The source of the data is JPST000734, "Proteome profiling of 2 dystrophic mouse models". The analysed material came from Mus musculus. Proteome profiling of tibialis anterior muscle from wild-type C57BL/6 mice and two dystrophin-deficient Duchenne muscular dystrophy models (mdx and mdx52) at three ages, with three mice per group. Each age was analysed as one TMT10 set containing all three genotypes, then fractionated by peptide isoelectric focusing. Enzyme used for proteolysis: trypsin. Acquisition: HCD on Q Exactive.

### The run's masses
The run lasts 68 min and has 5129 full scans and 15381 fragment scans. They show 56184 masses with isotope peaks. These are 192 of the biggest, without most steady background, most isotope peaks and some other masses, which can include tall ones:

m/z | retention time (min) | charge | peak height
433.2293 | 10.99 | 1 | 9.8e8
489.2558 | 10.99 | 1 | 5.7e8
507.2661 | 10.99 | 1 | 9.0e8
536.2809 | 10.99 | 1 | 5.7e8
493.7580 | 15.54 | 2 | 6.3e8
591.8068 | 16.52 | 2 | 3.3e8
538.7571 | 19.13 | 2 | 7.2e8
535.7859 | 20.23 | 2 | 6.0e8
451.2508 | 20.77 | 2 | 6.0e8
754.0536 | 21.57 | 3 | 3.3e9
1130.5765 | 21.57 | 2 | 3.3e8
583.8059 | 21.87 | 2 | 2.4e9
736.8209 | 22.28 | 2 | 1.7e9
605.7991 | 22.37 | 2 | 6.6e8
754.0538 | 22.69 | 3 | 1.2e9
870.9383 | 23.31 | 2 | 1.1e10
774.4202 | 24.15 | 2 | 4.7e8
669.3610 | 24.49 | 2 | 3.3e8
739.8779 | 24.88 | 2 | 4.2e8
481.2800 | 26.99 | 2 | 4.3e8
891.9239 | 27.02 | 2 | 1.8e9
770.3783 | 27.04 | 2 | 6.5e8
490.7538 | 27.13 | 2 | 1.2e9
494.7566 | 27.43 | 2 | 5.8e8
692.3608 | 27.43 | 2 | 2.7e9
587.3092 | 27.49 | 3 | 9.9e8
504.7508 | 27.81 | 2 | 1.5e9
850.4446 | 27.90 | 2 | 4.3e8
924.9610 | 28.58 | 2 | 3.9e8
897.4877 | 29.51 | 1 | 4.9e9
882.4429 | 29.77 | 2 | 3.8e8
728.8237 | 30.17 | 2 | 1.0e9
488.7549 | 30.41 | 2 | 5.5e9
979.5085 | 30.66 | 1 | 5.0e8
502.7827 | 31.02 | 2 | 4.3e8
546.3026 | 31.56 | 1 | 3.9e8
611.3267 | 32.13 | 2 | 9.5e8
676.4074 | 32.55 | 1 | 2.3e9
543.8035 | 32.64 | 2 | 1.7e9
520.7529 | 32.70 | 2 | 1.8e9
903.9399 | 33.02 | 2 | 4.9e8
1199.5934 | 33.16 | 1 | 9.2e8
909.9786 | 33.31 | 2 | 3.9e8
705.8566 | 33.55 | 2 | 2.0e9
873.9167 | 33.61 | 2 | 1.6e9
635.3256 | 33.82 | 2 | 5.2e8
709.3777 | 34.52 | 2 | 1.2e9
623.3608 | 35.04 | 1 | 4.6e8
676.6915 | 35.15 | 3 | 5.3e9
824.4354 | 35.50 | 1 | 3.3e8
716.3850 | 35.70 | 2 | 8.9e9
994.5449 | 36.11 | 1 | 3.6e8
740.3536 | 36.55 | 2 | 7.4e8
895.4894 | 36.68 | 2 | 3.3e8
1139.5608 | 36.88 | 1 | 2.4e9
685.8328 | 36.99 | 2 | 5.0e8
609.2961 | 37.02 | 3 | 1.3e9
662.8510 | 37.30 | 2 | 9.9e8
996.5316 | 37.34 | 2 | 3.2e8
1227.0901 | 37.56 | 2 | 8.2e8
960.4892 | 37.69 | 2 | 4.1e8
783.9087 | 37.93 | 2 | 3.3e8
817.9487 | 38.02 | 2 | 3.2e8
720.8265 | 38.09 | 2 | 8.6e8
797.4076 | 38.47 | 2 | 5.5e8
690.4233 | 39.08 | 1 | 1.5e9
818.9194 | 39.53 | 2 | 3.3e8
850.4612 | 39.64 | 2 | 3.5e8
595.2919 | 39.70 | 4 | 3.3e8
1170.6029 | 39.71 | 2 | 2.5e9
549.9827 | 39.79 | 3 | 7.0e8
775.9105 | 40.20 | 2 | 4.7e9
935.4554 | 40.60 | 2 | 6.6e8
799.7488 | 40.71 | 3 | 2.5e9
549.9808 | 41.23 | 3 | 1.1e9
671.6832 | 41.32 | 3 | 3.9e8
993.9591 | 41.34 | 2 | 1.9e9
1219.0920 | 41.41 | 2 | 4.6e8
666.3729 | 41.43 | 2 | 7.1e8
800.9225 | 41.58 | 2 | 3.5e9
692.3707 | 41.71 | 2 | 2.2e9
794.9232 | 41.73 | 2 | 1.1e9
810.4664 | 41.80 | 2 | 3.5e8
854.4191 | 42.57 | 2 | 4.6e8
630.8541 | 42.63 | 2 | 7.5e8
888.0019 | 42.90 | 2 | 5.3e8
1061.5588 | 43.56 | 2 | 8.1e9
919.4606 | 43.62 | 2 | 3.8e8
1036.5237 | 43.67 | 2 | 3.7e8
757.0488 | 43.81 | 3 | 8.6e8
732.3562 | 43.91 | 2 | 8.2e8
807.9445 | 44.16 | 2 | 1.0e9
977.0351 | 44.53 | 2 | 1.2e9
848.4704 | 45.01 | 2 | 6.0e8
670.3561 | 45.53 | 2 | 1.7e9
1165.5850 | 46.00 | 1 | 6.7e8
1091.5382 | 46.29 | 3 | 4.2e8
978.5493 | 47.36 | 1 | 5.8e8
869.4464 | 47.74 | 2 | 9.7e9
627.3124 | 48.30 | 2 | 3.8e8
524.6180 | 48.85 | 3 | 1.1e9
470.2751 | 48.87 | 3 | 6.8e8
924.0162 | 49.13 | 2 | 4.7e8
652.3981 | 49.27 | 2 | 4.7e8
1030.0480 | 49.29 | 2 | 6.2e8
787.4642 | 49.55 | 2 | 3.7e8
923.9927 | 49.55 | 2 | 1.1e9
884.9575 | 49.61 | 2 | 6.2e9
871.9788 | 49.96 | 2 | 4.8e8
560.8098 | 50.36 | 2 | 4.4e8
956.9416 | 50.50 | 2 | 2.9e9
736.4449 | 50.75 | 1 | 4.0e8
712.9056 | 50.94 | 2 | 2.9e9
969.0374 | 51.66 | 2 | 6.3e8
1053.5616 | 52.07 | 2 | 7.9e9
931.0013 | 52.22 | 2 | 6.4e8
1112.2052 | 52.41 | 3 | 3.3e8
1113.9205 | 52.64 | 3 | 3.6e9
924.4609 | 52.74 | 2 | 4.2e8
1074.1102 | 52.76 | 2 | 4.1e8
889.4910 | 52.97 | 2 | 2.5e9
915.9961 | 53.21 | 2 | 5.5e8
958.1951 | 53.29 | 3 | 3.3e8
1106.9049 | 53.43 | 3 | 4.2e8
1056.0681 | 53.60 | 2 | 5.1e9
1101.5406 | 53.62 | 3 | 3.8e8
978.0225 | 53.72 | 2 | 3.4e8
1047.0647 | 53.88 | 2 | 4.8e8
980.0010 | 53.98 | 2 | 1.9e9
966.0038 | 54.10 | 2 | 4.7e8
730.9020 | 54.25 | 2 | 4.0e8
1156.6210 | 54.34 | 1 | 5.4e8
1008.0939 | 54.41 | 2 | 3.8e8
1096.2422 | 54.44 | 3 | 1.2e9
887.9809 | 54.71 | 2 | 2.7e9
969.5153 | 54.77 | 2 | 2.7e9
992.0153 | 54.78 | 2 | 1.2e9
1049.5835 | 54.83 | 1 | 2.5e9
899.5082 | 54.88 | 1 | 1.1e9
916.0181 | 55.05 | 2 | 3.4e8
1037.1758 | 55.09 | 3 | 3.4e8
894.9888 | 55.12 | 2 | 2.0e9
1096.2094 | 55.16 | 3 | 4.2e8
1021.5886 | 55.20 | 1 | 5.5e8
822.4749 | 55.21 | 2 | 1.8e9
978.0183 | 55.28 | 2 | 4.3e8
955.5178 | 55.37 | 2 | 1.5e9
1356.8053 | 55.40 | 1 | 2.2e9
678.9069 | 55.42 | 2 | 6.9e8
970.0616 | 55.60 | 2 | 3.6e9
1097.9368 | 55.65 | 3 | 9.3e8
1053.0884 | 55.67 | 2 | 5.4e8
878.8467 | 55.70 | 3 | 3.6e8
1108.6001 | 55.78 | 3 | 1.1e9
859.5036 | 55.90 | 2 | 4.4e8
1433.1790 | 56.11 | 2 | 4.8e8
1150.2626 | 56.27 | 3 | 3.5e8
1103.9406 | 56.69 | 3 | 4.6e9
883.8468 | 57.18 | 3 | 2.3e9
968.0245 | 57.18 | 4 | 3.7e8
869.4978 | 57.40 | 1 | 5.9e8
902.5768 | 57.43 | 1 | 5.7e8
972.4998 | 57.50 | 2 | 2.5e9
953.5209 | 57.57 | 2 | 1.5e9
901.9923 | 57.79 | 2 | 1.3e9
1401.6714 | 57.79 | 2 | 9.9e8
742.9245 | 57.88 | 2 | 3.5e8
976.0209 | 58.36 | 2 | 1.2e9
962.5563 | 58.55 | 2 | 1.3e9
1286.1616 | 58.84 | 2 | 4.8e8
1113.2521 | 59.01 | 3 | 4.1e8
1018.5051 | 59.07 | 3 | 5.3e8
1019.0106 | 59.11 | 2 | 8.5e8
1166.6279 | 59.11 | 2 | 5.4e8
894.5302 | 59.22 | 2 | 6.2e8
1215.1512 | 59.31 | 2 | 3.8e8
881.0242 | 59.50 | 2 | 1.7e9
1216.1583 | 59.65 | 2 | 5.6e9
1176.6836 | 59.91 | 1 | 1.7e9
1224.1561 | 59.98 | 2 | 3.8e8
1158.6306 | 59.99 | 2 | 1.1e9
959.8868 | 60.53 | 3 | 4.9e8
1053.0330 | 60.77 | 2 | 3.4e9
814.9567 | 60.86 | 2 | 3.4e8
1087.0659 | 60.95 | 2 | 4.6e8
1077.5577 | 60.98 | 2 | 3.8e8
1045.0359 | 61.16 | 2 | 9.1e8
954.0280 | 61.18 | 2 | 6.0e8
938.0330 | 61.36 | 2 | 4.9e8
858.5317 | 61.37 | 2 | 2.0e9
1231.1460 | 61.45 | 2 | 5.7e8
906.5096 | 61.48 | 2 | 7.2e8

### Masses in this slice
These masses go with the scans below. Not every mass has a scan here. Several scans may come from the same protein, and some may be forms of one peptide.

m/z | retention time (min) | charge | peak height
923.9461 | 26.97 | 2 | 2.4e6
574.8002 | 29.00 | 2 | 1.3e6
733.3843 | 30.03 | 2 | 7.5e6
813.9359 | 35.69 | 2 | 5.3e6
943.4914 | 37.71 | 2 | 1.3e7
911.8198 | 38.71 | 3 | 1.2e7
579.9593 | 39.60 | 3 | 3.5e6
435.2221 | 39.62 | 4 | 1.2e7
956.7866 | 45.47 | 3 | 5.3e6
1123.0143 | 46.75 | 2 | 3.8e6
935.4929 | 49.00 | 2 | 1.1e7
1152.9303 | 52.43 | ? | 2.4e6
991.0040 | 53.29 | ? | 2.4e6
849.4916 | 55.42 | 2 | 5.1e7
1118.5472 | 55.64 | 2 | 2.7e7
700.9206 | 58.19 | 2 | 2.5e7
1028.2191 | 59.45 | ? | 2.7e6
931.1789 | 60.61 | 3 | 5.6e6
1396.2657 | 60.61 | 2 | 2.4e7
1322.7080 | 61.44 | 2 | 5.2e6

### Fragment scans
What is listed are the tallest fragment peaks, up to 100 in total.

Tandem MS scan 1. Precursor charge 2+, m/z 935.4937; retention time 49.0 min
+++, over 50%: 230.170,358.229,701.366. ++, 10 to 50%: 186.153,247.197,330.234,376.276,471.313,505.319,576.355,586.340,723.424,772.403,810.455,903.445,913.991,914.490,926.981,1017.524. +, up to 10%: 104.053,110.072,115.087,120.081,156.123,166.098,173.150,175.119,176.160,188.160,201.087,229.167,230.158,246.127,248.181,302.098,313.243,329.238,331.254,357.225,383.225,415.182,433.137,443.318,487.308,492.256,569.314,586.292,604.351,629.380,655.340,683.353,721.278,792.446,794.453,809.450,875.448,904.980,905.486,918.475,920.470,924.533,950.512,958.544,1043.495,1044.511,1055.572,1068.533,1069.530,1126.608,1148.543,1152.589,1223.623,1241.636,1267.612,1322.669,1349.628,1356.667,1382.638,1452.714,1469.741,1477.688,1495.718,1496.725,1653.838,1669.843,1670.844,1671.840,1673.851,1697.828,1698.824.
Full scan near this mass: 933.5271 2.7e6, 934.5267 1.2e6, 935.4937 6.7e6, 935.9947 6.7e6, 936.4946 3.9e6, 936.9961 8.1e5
Ion assignments:
y1: 376.276
y2: 505.319
y3: 576.355
y4: 723.424
y5: 810.455
b1: 358.229
b2: 471.313
b3: 586.340
b4: 701.366
b5: 772.403
b6: 903.445
y2-H2O: 487.308
y5-H2O: 792.446
b3-NH3: 569.314
b4-H2O: 683.353
a1: 330.234
a2: 443.318
a6: 875.448
int. AE: 201.087
int. DDA: 302.098
int. IDDA: 415.182
int. DDAM: 433.137
Imm-M: 104.053
Imm-F: 120.081
tag ion: 230.170
Potential peptides:
- (tmt)-QIDDAMRSFAEK(tmt) with an M+1 precursor (probable)

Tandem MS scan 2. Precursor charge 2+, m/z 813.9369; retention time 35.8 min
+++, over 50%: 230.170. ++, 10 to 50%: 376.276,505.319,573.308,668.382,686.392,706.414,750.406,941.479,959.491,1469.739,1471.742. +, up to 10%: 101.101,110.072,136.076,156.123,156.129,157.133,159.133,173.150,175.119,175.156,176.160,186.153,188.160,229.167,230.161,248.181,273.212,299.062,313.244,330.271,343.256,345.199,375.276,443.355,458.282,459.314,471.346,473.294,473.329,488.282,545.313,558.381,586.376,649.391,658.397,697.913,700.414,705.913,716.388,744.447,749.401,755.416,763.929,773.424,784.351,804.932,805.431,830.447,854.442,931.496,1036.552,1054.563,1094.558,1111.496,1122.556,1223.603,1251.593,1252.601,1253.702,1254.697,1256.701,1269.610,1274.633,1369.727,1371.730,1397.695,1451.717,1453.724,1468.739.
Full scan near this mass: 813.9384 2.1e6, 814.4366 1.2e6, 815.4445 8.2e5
Ion assignments:
y1: 376.276
y2: 505.319
y3: 668.382
y5: 854.442
y6: 941.479
y7: 1054.563
b1: 345.199
b2: 573.308
b3: 686.392
b4: 773.424
b5: 830.447
b6: 959.491
b7: 1122.556
b8: 1251.593
y7-H2O: 1036.552
b4-H2O: 755.416
a2: 545.313
a3: 658.397
a6: 931.496
a7: 1094.558
a8: 1223.603
prec-H2O^2: 804.932
Imm-Y: 136.076
tag ion: 230.170
prec-H2O^2 M+1: 805.431
b8 M+1: 1252.601
Potential peptides:
- (tmt)-DK(succ)LSGEYEK(tmt) (probable)

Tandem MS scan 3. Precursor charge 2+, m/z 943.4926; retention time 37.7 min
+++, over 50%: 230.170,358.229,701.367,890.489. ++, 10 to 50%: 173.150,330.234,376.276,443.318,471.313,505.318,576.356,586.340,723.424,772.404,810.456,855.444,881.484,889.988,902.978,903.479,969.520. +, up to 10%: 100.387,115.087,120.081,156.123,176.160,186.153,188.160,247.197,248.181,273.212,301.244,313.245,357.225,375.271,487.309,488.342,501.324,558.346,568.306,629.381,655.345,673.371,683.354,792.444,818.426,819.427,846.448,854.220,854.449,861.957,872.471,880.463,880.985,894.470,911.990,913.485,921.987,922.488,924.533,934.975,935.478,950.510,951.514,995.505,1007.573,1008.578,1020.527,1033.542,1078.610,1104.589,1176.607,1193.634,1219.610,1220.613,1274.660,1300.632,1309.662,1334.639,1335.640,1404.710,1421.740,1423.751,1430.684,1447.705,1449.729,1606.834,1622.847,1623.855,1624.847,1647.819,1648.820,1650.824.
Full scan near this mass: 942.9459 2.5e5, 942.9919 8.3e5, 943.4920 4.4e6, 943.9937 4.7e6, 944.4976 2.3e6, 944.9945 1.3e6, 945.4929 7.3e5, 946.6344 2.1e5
Ion assignments:
y1: 376.276
y2: 505.318
y3: 576.356
y4: 723.424
y5: 810.456
b1: 358.229
b2: 471.313
b3: 586.340
b4: 701.367
b5: 772.404
y2-H2O: 487.309
y5-H2O: 792.444
b4-H2O: 683.354
b6-CH4SO: 855.444
a1: 330.234
a2: 443.318
a3: 558.346
a4: 673.371
Imm-F: 120.081
tag ion: 230.170
Potential peptides:
- (tmt)-QIDDAM(ox)RSFAEK(tmt) with an M+1 precursor (probable)

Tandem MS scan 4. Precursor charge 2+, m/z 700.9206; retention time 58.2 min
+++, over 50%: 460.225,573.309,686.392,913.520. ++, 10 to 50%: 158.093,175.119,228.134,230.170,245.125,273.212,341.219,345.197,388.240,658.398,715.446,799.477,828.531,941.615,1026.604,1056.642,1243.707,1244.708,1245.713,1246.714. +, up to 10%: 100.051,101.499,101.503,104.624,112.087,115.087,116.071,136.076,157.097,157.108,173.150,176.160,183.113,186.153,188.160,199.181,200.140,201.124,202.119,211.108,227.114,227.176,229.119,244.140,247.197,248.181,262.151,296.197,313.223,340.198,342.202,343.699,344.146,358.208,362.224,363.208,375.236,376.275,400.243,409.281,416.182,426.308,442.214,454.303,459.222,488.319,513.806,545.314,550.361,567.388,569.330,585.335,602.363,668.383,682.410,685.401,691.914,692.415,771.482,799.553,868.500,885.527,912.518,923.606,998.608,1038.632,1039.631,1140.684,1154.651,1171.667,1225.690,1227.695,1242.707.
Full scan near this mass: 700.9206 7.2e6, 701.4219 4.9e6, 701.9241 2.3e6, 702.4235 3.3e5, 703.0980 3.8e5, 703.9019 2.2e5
Ion assignments:
y1: 175.119
y2: 262.151
y3: 375.236
y4: 488.319
y5: 602.363
y6: 715.446
y7: 828.531
y8: 941.615
y9: 1056.642
b1: 345.197
b2: 460.225
b3: 573.309
b4: 686.392
b5: 799.477
b6: 913.520
b7: 1026.604
y1-H2O: 157.108
y1-NH3: 158.093
y2-H2O: 244.140
y2-NH3: 245.125
y3-NH3: 358.208
y5-NH3: 585.335
y8-H2O: 923.606
y9-H2O: 1038.632
b2-H2O: 442.214
b4-H2O: 668.383
a3: 545.314
a4: 658.398
a5: 771.482
a6: 885.527
a7: 998.608
prec-H2O^2: 691.914
int. IS-H2O: 183.113
int. LI-CO: 199.181
int. LN-CO: 200.140
int. IS: 201.124
int. LI: 227.176
int. LN: 228.134
int. DL: 229.119
int. ILN: 341.219
int. DLI: 342.202
int. LILN: 454.303
Imm-R-NH3: 112.087
tag ion: 230.170
prec-H2O^2 M+1: 692.415
y9-H2O M+1: 1039.631
Potential peptides:
- (tmt)-DDLILNIISR (confident)

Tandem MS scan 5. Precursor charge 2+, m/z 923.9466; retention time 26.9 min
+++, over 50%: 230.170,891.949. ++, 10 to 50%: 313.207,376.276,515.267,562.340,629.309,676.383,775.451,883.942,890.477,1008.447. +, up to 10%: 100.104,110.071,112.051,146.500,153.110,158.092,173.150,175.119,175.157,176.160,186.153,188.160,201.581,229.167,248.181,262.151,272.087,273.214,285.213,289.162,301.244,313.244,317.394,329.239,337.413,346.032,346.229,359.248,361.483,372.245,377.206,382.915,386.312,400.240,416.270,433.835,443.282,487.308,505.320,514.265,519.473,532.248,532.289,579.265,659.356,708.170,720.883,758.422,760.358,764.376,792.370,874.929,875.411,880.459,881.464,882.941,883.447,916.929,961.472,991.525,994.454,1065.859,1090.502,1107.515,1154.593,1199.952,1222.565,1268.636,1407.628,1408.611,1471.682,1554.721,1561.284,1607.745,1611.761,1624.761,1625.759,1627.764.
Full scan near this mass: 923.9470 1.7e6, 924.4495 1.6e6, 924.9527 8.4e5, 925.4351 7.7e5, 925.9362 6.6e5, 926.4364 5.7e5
Ion assignments:
y1: 376.276
y2: 505.320
y3: 562.340
y4: 676.383
y5: 775.451
y6: 890.477
y7: 991.525
y8: 1154.593
y9: 1268.636
b1: 377.206
b3: 579.265
y1-NH3: 359.248
y2-H2O: 487.308
y4-NH3: 659.356
y5-NH3: 758.422
b2-CH4SO: 400.240
b3-CH4SO: 515.267
b4-CH4SO: 629.309
b5-CH4SO: 792.370
b7-CH4SO: 1008.447
b8-CH4SO: 1107.515
b11-CH4SO: 1407.628
prec-CH4SO^2: 891.949
tag ion: 230.170
Potential peptides:
- (tmt)-M(ox)SDNYTDVNGEK(tmt) (confident)

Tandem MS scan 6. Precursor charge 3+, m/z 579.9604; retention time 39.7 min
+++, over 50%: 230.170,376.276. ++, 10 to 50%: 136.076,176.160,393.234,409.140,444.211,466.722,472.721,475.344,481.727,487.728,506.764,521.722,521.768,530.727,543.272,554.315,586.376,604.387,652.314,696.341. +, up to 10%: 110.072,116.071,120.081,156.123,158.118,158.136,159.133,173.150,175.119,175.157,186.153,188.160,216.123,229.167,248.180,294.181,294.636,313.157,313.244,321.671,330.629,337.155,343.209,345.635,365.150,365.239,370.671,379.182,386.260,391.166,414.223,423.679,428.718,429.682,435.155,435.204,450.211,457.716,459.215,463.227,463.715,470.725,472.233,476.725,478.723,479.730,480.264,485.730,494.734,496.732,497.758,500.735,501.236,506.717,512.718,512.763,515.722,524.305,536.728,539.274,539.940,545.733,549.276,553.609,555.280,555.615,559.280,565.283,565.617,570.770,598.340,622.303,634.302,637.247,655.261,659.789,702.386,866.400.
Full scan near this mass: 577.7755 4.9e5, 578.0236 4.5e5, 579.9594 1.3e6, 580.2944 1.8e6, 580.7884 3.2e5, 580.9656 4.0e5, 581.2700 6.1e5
Ion assignments:
y1: 376.276
y2: 475.344
y3: 604.387
y4^2: 379.182
y5^2: 428.718
y6^2: 472.233
y7^2: 521.768
b1: 393.234
b2: 480.264
b4: 696.341
y3-H2O: 586.376
y3-NH3^2: 294.181
y4-NH3^2: 370.671
y6-H2O^2: 463.227
y7-H2O^2: 512.763
y8-NH3^2: 570.770
a1: 365.239
Imm-Y: 136.076
tag ion: 230.170
Potential peptides:
- (tmt)-YSTDVSVDEVK(tmt) + a calcium ion in place of two protons (+37.947 Da) (site open) (probable)

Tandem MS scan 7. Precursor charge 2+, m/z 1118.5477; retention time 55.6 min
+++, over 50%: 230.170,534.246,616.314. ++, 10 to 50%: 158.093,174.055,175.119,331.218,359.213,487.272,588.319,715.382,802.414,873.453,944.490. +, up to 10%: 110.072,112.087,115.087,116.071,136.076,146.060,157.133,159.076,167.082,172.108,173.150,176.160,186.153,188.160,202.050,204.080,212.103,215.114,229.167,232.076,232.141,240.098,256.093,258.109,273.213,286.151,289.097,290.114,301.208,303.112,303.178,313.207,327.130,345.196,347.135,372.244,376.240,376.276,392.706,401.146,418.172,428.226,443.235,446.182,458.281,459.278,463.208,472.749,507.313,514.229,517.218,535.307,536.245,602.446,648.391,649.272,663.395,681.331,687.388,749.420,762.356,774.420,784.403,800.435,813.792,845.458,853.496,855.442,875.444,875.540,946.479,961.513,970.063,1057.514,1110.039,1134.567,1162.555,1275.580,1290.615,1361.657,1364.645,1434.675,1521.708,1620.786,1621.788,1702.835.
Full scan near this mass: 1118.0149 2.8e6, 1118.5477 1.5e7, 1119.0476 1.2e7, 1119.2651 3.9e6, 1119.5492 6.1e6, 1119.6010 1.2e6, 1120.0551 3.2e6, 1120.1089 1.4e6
Ion assignments:
y1: 175.119
y2: 232.141
y3: 303.178
y4: 463.208
y5: 534.246
y6: 649.272
y7: 762.356
y8: 875.444
y9: 946.479
y13: 1434.675
y14: 1521.708
y15: 1620.786
b1: 359.213
b2: 487.272
b3: 616.314
b4: 715.382
b5: 802.414
b6: 873.453
b7: 944.490
b8: 1162.555
b9: 1290.615
b10: 1361.657
b13: 1702.835
y1-NH3: 158.093
y2-NH3: 215.114
y3-NH3: 286.151
y4-NH3: 446.182
y5-NH3: 517.218
y10-NH3: 1057.514
y11-NH3: 1275.580
b5-H2O: 784.403
b6-H2O: 855.442
a1: 331.218
a2: 459.278
a3: 588.319
a4: 687.388
a5: 774.420
a6: 845.458
a8: 1134.567
prec-NH3^2: 1110.039
int. SA: 159.076
int. AC(cam)-CO: 204.080
int. AC(cam): 232.076
int. QE-H2O: 240.098
int. QE: 258.109
int. C(cam)AG: 289.097
int. AW(diox): 290.114
int. AC(cam)A: 303.112
int. W(diox)Q: 347.135
int. AW(diox)Q: 418.172
Imm-R-NH3: 112.087
tag ion: 230.170
y15 M+1: 1621.788
Potential peptides:
- (tmt)-EQEVSAAW(diox)QALLDAC(cam)AGR (probable)

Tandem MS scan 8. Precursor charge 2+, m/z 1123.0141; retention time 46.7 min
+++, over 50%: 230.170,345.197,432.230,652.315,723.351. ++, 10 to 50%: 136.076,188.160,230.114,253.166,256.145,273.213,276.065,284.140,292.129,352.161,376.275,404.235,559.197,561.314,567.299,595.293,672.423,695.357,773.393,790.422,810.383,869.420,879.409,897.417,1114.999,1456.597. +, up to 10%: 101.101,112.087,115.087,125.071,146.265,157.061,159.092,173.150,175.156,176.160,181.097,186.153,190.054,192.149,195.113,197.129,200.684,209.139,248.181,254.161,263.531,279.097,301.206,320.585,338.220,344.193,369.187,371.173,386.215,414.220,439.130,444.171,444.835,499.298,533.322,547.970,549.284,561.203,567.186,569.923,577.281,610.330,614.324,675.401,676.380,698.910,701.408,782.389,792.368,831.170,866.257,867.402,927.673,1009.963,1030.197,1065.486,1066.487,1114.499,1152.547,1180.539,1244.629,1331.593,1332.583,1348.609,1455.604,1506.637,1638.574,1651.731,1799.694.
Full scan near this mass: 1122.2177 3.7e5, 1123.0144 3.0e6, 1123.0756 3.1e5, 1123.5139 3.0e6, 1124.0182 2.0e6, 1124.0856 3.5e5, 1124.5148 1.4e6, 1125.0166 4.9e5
Ion assignments:
y2: 230.114
y3: 386.215
y4: 499.298
y6: 790.422
y8: 1065.486
y10: 1348.609
b1: 345.197
b2: 432.230
b3: 595.293
b4: 652.315
b5: 723.351
b6: 810.383
b7: 897.417
b9: 1180.539
b11: 1455.604
y3-NH3: 369.187
y5-NH3: 610.330
y6-NH3: 773.393
y10-NH3: 1331.593
b2-H2O: 414.220
b3-H2O: 577.281
b6-H2O: 792.368
b7-H2O: 879.409
a2: 404.235
a3: 567.299
a5: 695.357
a6: 782.389
a7: 869.420
a9: 1152.547
prec-NH3^2: 1114.499
int. RP: 254.161
int. PW-CO: 256.145
int. C(cam)D: 276.065
int. DY: 279.097
int. PW: 284.140
int. YQ: 292.129
int. SPW: 371.173
int. C(cam)DY: 439.130
int. PWC(cam): 444.171
int. PWC(cam)D: 559.197
int. YQLR: 561.314
int. C(cam)DYQ: 567.186
Imm-R-NH3: 112.087
Imm-Y: 136.076
Imm-W: 159.092
tag ion: 230.170
y8 M+1: 1066.487
Potential peptides:
- (tmt)-DSYGASSPWC(cam)DYQLRPN (confident)

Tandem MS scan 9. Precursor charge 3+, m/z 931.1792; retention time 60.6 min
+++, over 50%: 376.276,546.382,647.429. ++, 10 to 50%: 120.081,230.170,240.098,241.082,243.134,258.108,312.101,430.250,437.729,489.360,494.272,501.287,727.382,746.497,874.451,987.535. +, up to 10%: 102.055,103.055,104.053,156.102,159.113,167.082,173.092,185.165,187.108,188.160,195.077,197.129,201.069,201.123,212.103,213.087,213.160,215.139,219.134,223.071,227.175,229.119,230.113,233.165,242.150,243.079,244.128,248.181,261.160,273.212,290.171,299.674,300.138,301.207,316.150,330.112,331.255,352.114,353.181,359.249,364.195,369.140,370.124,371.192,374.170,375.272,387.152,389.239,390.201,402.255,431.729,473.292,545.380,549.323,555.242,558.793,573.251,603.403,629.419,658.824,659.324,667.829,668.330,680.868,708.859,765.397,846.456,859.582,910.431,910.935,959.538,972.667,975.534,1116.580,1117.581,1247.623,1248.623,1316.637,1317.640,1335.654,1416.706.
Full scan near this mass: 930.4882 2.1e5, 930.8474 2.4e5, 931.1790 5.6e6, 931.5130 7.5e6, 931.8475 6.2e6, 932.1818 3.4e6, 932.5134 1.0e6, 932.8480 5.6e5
Ion assignments:
y1: 376.276
y2: 489.360
y3: 546.382
y4: 647.429
y5: 746.497
y6: 859.582
y7: 972.667
y15^2: 959.538
b1: 301.207
b2: 430.250
b3: 501.287
b5: 727.382
b6: 874.451
b7: 987.535
b8: 1116.580
b9: 1247.623
y1-NH3: 359.249
y4-H2O: 629.419
b10-H2O: 1316.637
a1: 273.212
a2: 402.255
a3: 473.292
a6: 846.456
int. SV-CO: 159.113
int. LV-CO: 185.165
int. SV: 187.108
int. VT: 201.123
int. LV: 213.160
int. IE-CO: 215.139
int. IL: 227.175
int. VE: 229.119
int. EQ-CO: 230.113
int. FI-CO: 233.165
int. EQ-H2O: 240.098
int. IE: 243.134
int. EQ: 258.108
int. FI: 261.160
int. SVE: 316.150
int. QEI-H2O: 353.181
int. EQE-H2O: 369.140
int. QEI: 371.192
int. PEF: 374.170
int. EQE: 387.152
int. EFI: 390.201
Imm-E: 102.055
Imm-M: 104.053
Imm-F: 120.081
tag ion: 230.170
b8 M+1: 1117.581
b9 M+1: 1248.623
b10-H2O M+1: 1317.640
Potential peptides:
- (tmt)-AEAPEFIEMSVEQEILVTGIK(tmt) (confident)

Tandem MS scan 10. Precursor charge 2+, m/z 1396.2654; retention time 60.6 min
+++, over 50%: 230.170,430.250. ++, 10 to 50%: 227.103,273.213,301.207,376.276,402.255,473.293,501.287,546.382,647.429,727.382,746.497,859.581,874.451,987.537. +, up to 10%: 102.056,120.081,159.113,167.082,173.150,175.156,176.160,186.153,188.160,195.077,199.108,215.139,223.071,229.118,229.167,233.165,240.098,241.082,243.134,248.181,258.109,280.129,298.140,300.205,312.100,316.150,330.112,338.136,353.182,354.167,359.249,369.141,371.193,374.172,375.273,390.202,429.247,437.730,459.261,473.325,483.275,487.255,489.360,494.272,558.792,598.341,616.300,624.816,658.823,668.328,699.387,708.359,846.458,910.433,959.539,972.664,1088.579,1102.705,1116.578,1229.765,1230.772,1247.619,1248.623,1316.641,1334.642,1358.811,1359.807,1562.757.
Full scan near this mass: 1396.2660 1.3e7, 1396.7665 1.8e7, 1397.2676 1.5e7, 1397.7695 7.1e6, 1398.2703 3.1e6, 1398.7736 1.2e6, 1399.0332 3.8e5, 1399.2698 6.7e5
Same neutral mass as scan 9, in a different charge state and at about the same time. Recurring here: that scan's y1, y2, y3, y4, y5, y6, y7 and y15^2.
Ion assignments:
y1: 376.276
y2: 489.360
y3: 546.382
y4: 647.429
y5: 746.497
y6: 859.581
y7: 972.664
y9: 1229.765
y10: 1358.811
y15^2: 959.539
b1: 301.207
b2: 430.250
b3: 501.287
b4: 598.341
b5: 727.382
b6: 874.451
b7: 987.537
b8: 1116.578
b9: 1247.619
b10: 1334.642
b12: 1562.757
y1-NH3: 359.249
b3-H2O: 483.275
b10-H2O: 1316.641
a1: 273.213
a2: 402.255
a3: 473.293
a5: 699.387
a6: 846.458
a8: 1088.579
int. PE-CO: 199.108
int. IE-CO: 215.139
int. PE: 227.103
int. VE: 229.118
int. EQ-H2O: 240.098
int. IE: 243.134
int. EQ: 258.109
int. EAP-H2O: 280.129
int. EAP: 298.140
int. SVE: 316.150
int. QEI-H2O: 353.182
int. QEI: 371.193
int. PEF: 374.172
int. EFI: 390.202
int. PEFI: 487.255
int. PEFIE: 616.300
Imm-E: 102.056
Imm-F: 120.081
tag ion: 230.170
y9 M+1: 1230.772
b9 M+1: 1248.623
y10 M+1: 1359.807
Potential peptides:
- (tmt)-AEAPEFIEMSVEQEILVTGIK(tmt) (confident)

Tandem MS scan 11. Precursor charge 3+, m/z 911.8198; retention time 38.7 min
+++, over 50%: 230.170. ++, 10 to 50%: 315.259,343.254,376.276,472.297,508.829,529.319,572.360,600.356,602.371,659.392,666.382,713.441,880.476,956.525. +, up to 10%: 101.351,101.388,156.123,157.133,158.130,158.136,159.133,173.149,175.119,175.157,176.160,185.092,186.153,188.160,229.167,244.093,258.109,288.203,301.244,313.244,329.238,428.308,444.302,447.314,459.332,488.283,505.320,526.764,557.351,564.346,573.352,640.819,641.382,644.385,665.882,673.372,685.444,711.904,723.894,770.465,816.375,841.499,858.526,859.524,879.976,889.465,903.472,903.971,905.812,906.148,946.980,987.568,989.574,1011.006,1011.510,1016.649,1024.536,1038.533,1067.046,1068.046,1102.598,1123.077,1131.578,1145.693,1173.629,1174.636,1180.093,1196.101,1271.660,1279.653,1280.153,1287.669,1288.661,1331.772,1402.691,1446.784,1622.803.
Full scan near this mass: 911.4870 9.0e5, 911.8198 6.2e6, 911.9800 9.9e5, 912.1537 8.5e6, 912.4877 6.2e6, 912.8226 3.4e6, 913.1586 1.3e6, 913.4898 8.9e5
Ion assignments:
y1: 376.276
y2: 505.320
y3: 602.371
y4: 659.392
y5: 1016.649
y5^2: 508.829
y6: 1145.693
y6^2: 573.352
y8^2: 666.382
y9: 1446.784
y9^2: 723.894
y12^2: 889.465
y13^2: 946.980
y15^2: 1011.006
y18^2: 1131.578
y19^2: 1196.101
b1: 343.254
b2: 472.297
b3: 529.319
b4: 600.356
b5: 713.441
b6: 770.465
b7: 841.499
b8: 956.525
b11: 1287.669
b12: 1402.691
y4-H2O: 641.382
y6-H2O^2: 564.346
a1: 315.259
a2: 444.302
a4: 572.360
a5: 685.444
prec-H2O^3: 905.812
prec-NH3^3: 906.148
int. GAD: 244.093
int. EGA: 258.109
int. GEEK(tmt): 673.372
tag ion: 230.170
y15^2 M+1: 1011.510
Potential peptides:
- (tmt)-LEGALGADTTEDGEEK(tmt)GPEK(tmt) (confident)

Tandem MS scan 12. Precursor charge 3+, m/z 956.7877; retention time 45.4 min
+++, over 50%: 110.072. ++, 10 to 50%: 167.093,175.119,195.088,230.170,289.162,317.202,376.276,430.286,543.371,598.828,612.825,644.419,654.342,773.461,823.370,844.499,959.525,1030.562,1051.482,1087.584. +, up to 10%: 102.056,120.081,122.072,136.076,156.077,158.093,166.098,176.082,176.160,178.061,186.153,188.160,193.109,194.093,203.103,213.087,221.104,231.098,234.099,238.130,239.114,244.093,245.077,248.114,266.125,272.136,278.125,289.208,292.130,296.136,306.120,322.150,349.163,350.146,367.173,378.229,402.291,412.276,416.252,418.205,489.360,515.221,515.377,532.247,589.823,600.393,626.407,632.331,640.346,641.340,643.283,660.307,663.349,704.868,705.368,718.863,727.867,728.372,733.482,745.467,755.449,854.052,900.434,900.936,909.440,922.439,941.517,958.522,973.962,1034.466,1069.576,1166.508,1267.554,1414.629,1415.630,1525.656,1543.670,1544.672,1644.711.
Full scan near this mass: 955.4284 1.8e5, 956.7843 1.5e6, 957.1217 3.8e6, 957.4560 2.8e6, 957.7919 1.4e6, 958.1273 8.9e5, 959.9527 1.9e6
Ion assignments:
y1: 175.119
y2: 289.162
y3: 418.205
y4: 532.247
y5: 660.307
y6: 823.370
y7: 922.439
y8: 1051.482
y9: 1166.508
y10: 1267.554
y11: 1414.629
y12: 1543.670
y13: 1644.711
b1: 317.202
b2: 430.286
b3: 543.371
b4: 644.419
b5: 773.461
b6: 844.499
b7: 959.525
b8: 1030.562
b9: 1087.584
b10^2: 612.825
b11^2: 663.349
b12^2: 727.867
b15^2: 909.440
b16^2: 973.962
y1-NH3: 158.093
y2-NH3: 272.136
y4-NH3: 515.221
y5-NH3: 643.283
y12-H2O: 1525.656
b2-H2O: 412.276
b4-H2O: 626.407
b5-H2O: 755.449
b7-H2O: 941.517
b9-H2O: 1069.576
b11-H2O^2: 654.342
b12-H2O^2: 718.863
b15-H2O^2: 900.434
a1: 289.208
a2: 402.291
a3: 515.377
a5: 745.467
int. GH-CO: 167.093
int. GH: 195.088
int. TE-CO: 203.103
int. TE-H2O: 213.087
int. HT-H2O: 221.104
int. TE: 231.098
int. HT: 239.114
int. NE: 244.093
int. DE: 245.077
int. AGH: 266.125
int. GHT-H2O: 278.125
int. YQ: 292.130
int. GHT: 296.136
int. AGHT: 367.173
Imm-E: 102.056
Imm-H: 110.072
Imm-F: 120.081
Imm-Y: 136.076
tag ion: 230.170
b12^2 M+1: 728.372
b15-H2O^2 M+1: 900.936
y11 M+1: 1415.630
y12 M+1: 1544.672
Potential peptides:
- (tmt)-SLLTEADAGHTEFTDEVYQNENR (confident)

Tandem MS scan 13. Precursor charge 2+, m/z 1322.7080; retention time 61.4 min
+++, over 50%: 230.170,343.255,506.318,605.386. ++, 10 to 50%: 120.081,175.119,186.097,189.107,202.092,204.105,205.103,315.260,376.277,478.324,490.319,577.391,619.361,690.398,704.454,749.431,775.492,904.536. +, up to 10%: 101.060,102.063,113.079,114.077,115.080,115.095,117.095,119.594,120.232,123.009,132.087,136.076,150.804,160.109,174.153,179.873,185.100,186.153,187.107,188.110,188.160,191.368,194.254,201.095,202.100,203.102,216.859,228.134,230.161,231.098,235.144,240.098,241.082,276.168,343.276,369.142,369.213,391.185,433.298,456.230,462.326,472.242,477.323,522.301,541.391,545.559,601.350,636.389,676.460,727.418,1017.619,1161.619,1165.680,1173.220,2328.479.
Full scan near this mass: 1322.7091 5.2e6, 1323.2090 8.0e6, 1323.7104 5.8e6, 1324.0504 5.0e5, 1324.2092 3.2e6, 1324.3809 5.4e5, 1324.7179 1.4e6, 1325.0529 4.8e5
Ion assignments:
y1: 175.119
y2: 276.168
y4: 522.301
y6: 749.431
b1: 343.255
b2: 506.318
b3: 605.386
b4: 704.454
b5: 775.492
b6: 904.536
b7: 1017.619
a1: 315.260
a2: 478.324
a3: 577.391
a4: 676.460
int. NI: 228.134
Imm-F: 120.081
Imm-Y: 136.076
tag ion: 230.170
Potential peptides:
- (tmt)-LYVVAELFTGSEELDNIFVTR (confident)

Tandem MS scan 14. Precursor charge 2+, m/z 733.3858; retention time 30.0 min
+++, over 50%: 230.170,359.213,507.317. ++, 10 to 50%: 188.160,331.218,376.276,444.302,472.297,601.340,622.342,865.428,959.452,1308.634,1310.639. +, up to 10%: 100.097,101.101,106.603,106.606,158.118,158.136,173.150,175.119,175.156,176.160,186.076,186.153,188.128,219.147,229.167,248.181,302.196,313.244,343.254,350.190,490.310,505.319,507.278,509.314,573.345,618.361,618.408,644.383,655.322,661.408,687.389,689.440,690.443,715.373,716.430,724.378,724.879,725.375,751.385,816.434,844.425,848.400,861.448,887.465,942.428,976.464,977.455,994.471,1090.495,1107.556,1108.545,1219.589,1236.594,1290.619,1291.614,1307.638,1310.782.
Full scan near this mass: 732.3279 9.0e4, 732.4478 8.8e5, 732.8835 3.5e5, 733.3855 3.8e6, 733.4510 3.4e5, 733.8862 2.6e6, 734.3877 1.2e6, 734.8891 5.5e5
Ion assignments:
y1: 376.276
y2: 507.317
y3: 622.342
y4: 751.385
y5: 865.428
y6: 994.471
y7: 1107.556
b1: 359.213
b2: 472.297
b3: 601.340
b5: 844.425
b6: 959.452
b7: 1090.495
y5-NH3: 848.400
y6-H2O: 976.464
b6-NH3: 942.428
a1: 331.218
a2: 444.302
a3: 573.345
a5: 816.434
prec-H2O^2: 724.378
tag ion: 230.170
Potential peptides:
- (tmt)-EIENEDMK(tmt) (confident)

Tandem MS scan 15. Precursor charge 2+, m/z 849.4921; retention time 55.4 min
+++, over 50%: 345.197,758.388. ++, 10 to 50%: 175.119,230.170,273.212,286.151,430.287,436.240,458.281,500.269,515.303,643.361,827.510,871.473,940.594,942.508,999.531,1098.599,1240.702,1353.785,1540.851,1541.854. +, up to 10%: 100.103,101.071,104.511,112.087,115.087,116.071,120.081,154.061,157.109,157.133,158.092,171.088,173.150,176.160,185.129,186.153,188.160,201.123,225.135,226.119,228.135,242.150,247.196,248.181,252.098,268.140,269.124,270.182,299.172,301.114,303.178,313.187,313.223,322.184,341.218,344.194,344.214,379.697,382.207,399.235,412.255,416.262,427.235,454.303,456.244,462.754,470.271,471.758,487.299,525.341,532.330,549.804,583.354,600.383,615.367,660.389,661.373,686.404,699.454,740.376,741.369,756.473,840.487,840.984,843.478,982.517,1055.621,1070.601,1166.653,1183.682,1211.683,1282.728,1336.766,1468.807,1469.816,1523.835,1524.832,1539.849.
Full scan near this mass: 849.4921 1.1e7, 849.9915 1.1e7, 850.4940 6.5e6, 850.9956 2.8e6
Ion assignments:
y1: 175.119
y2: 303.178
y3: 416.262
y4: 487.299
y5: 600.383
y6: 699.454
y7: 756.473
y8: 827.510
y9: 940.594
y10: 1055.621
y11: 1183.682
y12: 1240.702
y13: 1353.785
b1: 345.197
b2: 458.281
b3: 515.303
b4: 643.361
b5: 758.388
b6: 871.473
b7: 942.508
b8: 999.531
b9: 1098.599
b10: 1211.683
b11: 1282.728
y1-H2O: 157.109
y1-NH3: 158.092
y2-NH3: 286.151
y3-NH3: 399.235
y4-NH3: 470.271
y5-NH3: 583.354
y11-NH3: 1166.653
y13-NH3: 1336.766
b5-H2O: 740.376
b5-NH3: 741.369
a2: 430.287
a4: 615.367
a6: 843.478
a9: 1070.601
prec-H2O^2: 840.487
prec-NH3^2: 840.984
int. LA-CO: 157.133
int. LA: 185.129
int. AGV: 228.135
int. IQ: 242.150
int. GVI: 270.182
int. LGQ: 299.172
int. GQD: 301.114
int. AIQ: 313.187
int. LAGV: 341.218
Imm-Q: 101.071
Imm-R-NH3: 112.087
tag ion: 230.170
Potential peptides:
- (tmt)-DLGQDLAGVIAIQR (confident)

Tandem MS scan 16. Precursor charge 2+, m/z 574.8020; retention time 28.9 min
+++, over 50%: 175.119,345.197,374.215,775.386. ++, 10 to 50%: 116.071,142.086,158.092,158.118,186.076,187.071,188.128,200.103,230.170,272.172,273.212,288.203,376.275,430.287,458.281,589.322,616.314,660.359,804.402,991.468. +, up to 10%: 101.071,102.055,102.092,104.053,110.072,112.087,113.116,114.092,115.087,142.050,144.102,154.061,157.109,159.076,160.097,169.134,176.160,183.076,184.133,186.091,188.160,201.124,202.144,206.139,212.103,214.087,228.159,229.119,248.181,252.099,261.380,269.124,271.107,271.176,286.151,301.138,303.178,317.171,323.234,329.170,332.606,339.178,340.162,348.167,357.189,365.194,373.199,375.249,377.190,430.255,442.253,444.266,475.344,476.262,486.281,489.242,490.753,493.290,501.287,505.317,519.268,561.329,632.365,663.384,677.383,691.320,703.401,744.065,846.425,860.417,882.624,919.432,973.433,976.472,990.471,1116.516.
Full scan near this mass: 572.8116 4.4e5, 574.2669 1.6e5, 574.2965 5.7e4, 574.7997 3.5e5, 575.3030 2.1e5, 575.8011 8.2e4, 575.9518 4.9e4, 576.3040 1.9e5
Ion assignments:
y1: 175.119
y2: 303.178
y3: 374.215
y4: 489.242
y6: 691.320
y7: 804.402
b1: 345.197
b2: 458.281
b3: 589.322
b4: 660.359
b5: 775.386
b6: 846.425
y1-H2O: 157.109
y1-NH3: 158.092
y2-NH3: 286.151
y3-NH3: 357.189
a2: 430.287
a3: 561.329
a4: 632.365
int. AD-CO: 159.076
int. AD: 187.071
int. AQ: 200.103
Imm-Q: 101.071
Imm-M: 104.053
Imm-R-NH3: 112.087
tag ion: 230.170
Potential peptides:
- (tmt)-DLMADAQR (confident)

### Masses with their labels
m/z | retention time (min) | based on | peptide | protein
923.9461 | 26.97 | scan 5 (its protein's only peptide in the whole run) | (tmt)-M(ox)SDNYTDVNGEK(tmt) | Dysf (rests on one peptide)
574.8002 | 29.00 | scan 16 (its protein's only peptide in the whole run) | (tmt)-DLMADAQR | Arsa (rests on one peptide)
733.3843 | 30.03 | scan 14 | (tmt)-EIENEDMK(tmt) | Diaph1
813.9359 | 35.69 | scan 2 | (tmt)-DK(succ)LSGEYEK(tmt) | Hspa4
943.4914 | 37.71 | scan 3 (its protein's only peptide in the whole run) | (tmt)-QIDDAM(ox)RSFAEK(tmt) with an M+1 precursor | Ampd1 (rests on one peptide)
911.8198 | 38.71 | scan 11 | (tmt)-LEGALGADTTEDGEEK(tmt)GPEK(tmt) | Myof
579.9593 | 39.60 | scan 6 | (tmt)-YSTDVSVDEVK(tmt) with a calcium ion in place of two protons (+37.947 Da) (unlocalised) | Glud1
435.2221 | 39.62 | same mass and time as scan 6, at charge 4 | (tmt)-YSTDVSVDEVK(tmt) + a calcium ion in place of two protons (+37.947 Da) (site open) | Glud1
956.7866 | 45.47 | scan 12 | (tmt)-SLLTEADAGHTEFTDEVYQNENR | Myof
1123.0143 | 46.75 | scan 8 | (tmt)-DSYGASSPWC(cam)DYQLRPN | Agl
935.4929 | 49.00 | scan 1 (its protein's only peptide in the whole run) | (tmt)-QIDDAMRSFAEK(tmt) with an M+1 precursor | Ampd1 (rests on one peptide)
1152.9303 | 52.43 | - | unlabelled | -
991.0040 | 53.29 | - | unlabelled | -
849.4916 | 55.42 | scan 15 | (tmt)-DLGQDLAGVIAIQR | Sptb
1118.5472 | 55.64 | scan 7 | (tmt)-EQEVSAAW(diox)QALLDAC(cam)AGR | Sptb
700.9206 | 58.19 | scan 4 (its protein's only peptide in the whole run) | (tmt)-DDLILNIISR | Tmem126a (rests on one peptide)
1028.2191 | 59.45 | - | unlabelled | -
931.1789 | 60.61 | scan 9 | (tmt)-AEAPEFIEMSVEQEILVTGIK(tmt) | Atp5f1b
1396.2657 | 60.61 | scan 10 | (tmt)-AEAPEFIEMSVEQEILVTGIK(tmt) | Atp5f1b
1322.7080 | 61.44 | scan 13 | (tmt)-LYVVAELFTGSEELDNIFVTR | Agl

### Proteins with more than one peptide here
- Scans 7 and 15: 2 peptides of Spectrin beta chain, erythrocytic (Sptb, P15508). These scans cover residues 974-987 and 1869-1886 of its 2128 residues.
- Scans 8 and 13: 2 peptides of Glycogen debranching enzyme (Agl, F8VPN4). These scans cover residues 550-570 and 1364-1380 of its 1532 residues.
- Scans 11 and 12: 2 peptides of Myoferlin (Myof, Q69ZN7). These scans cover residues 905-927 and 1081-1100 of its 2048 residues.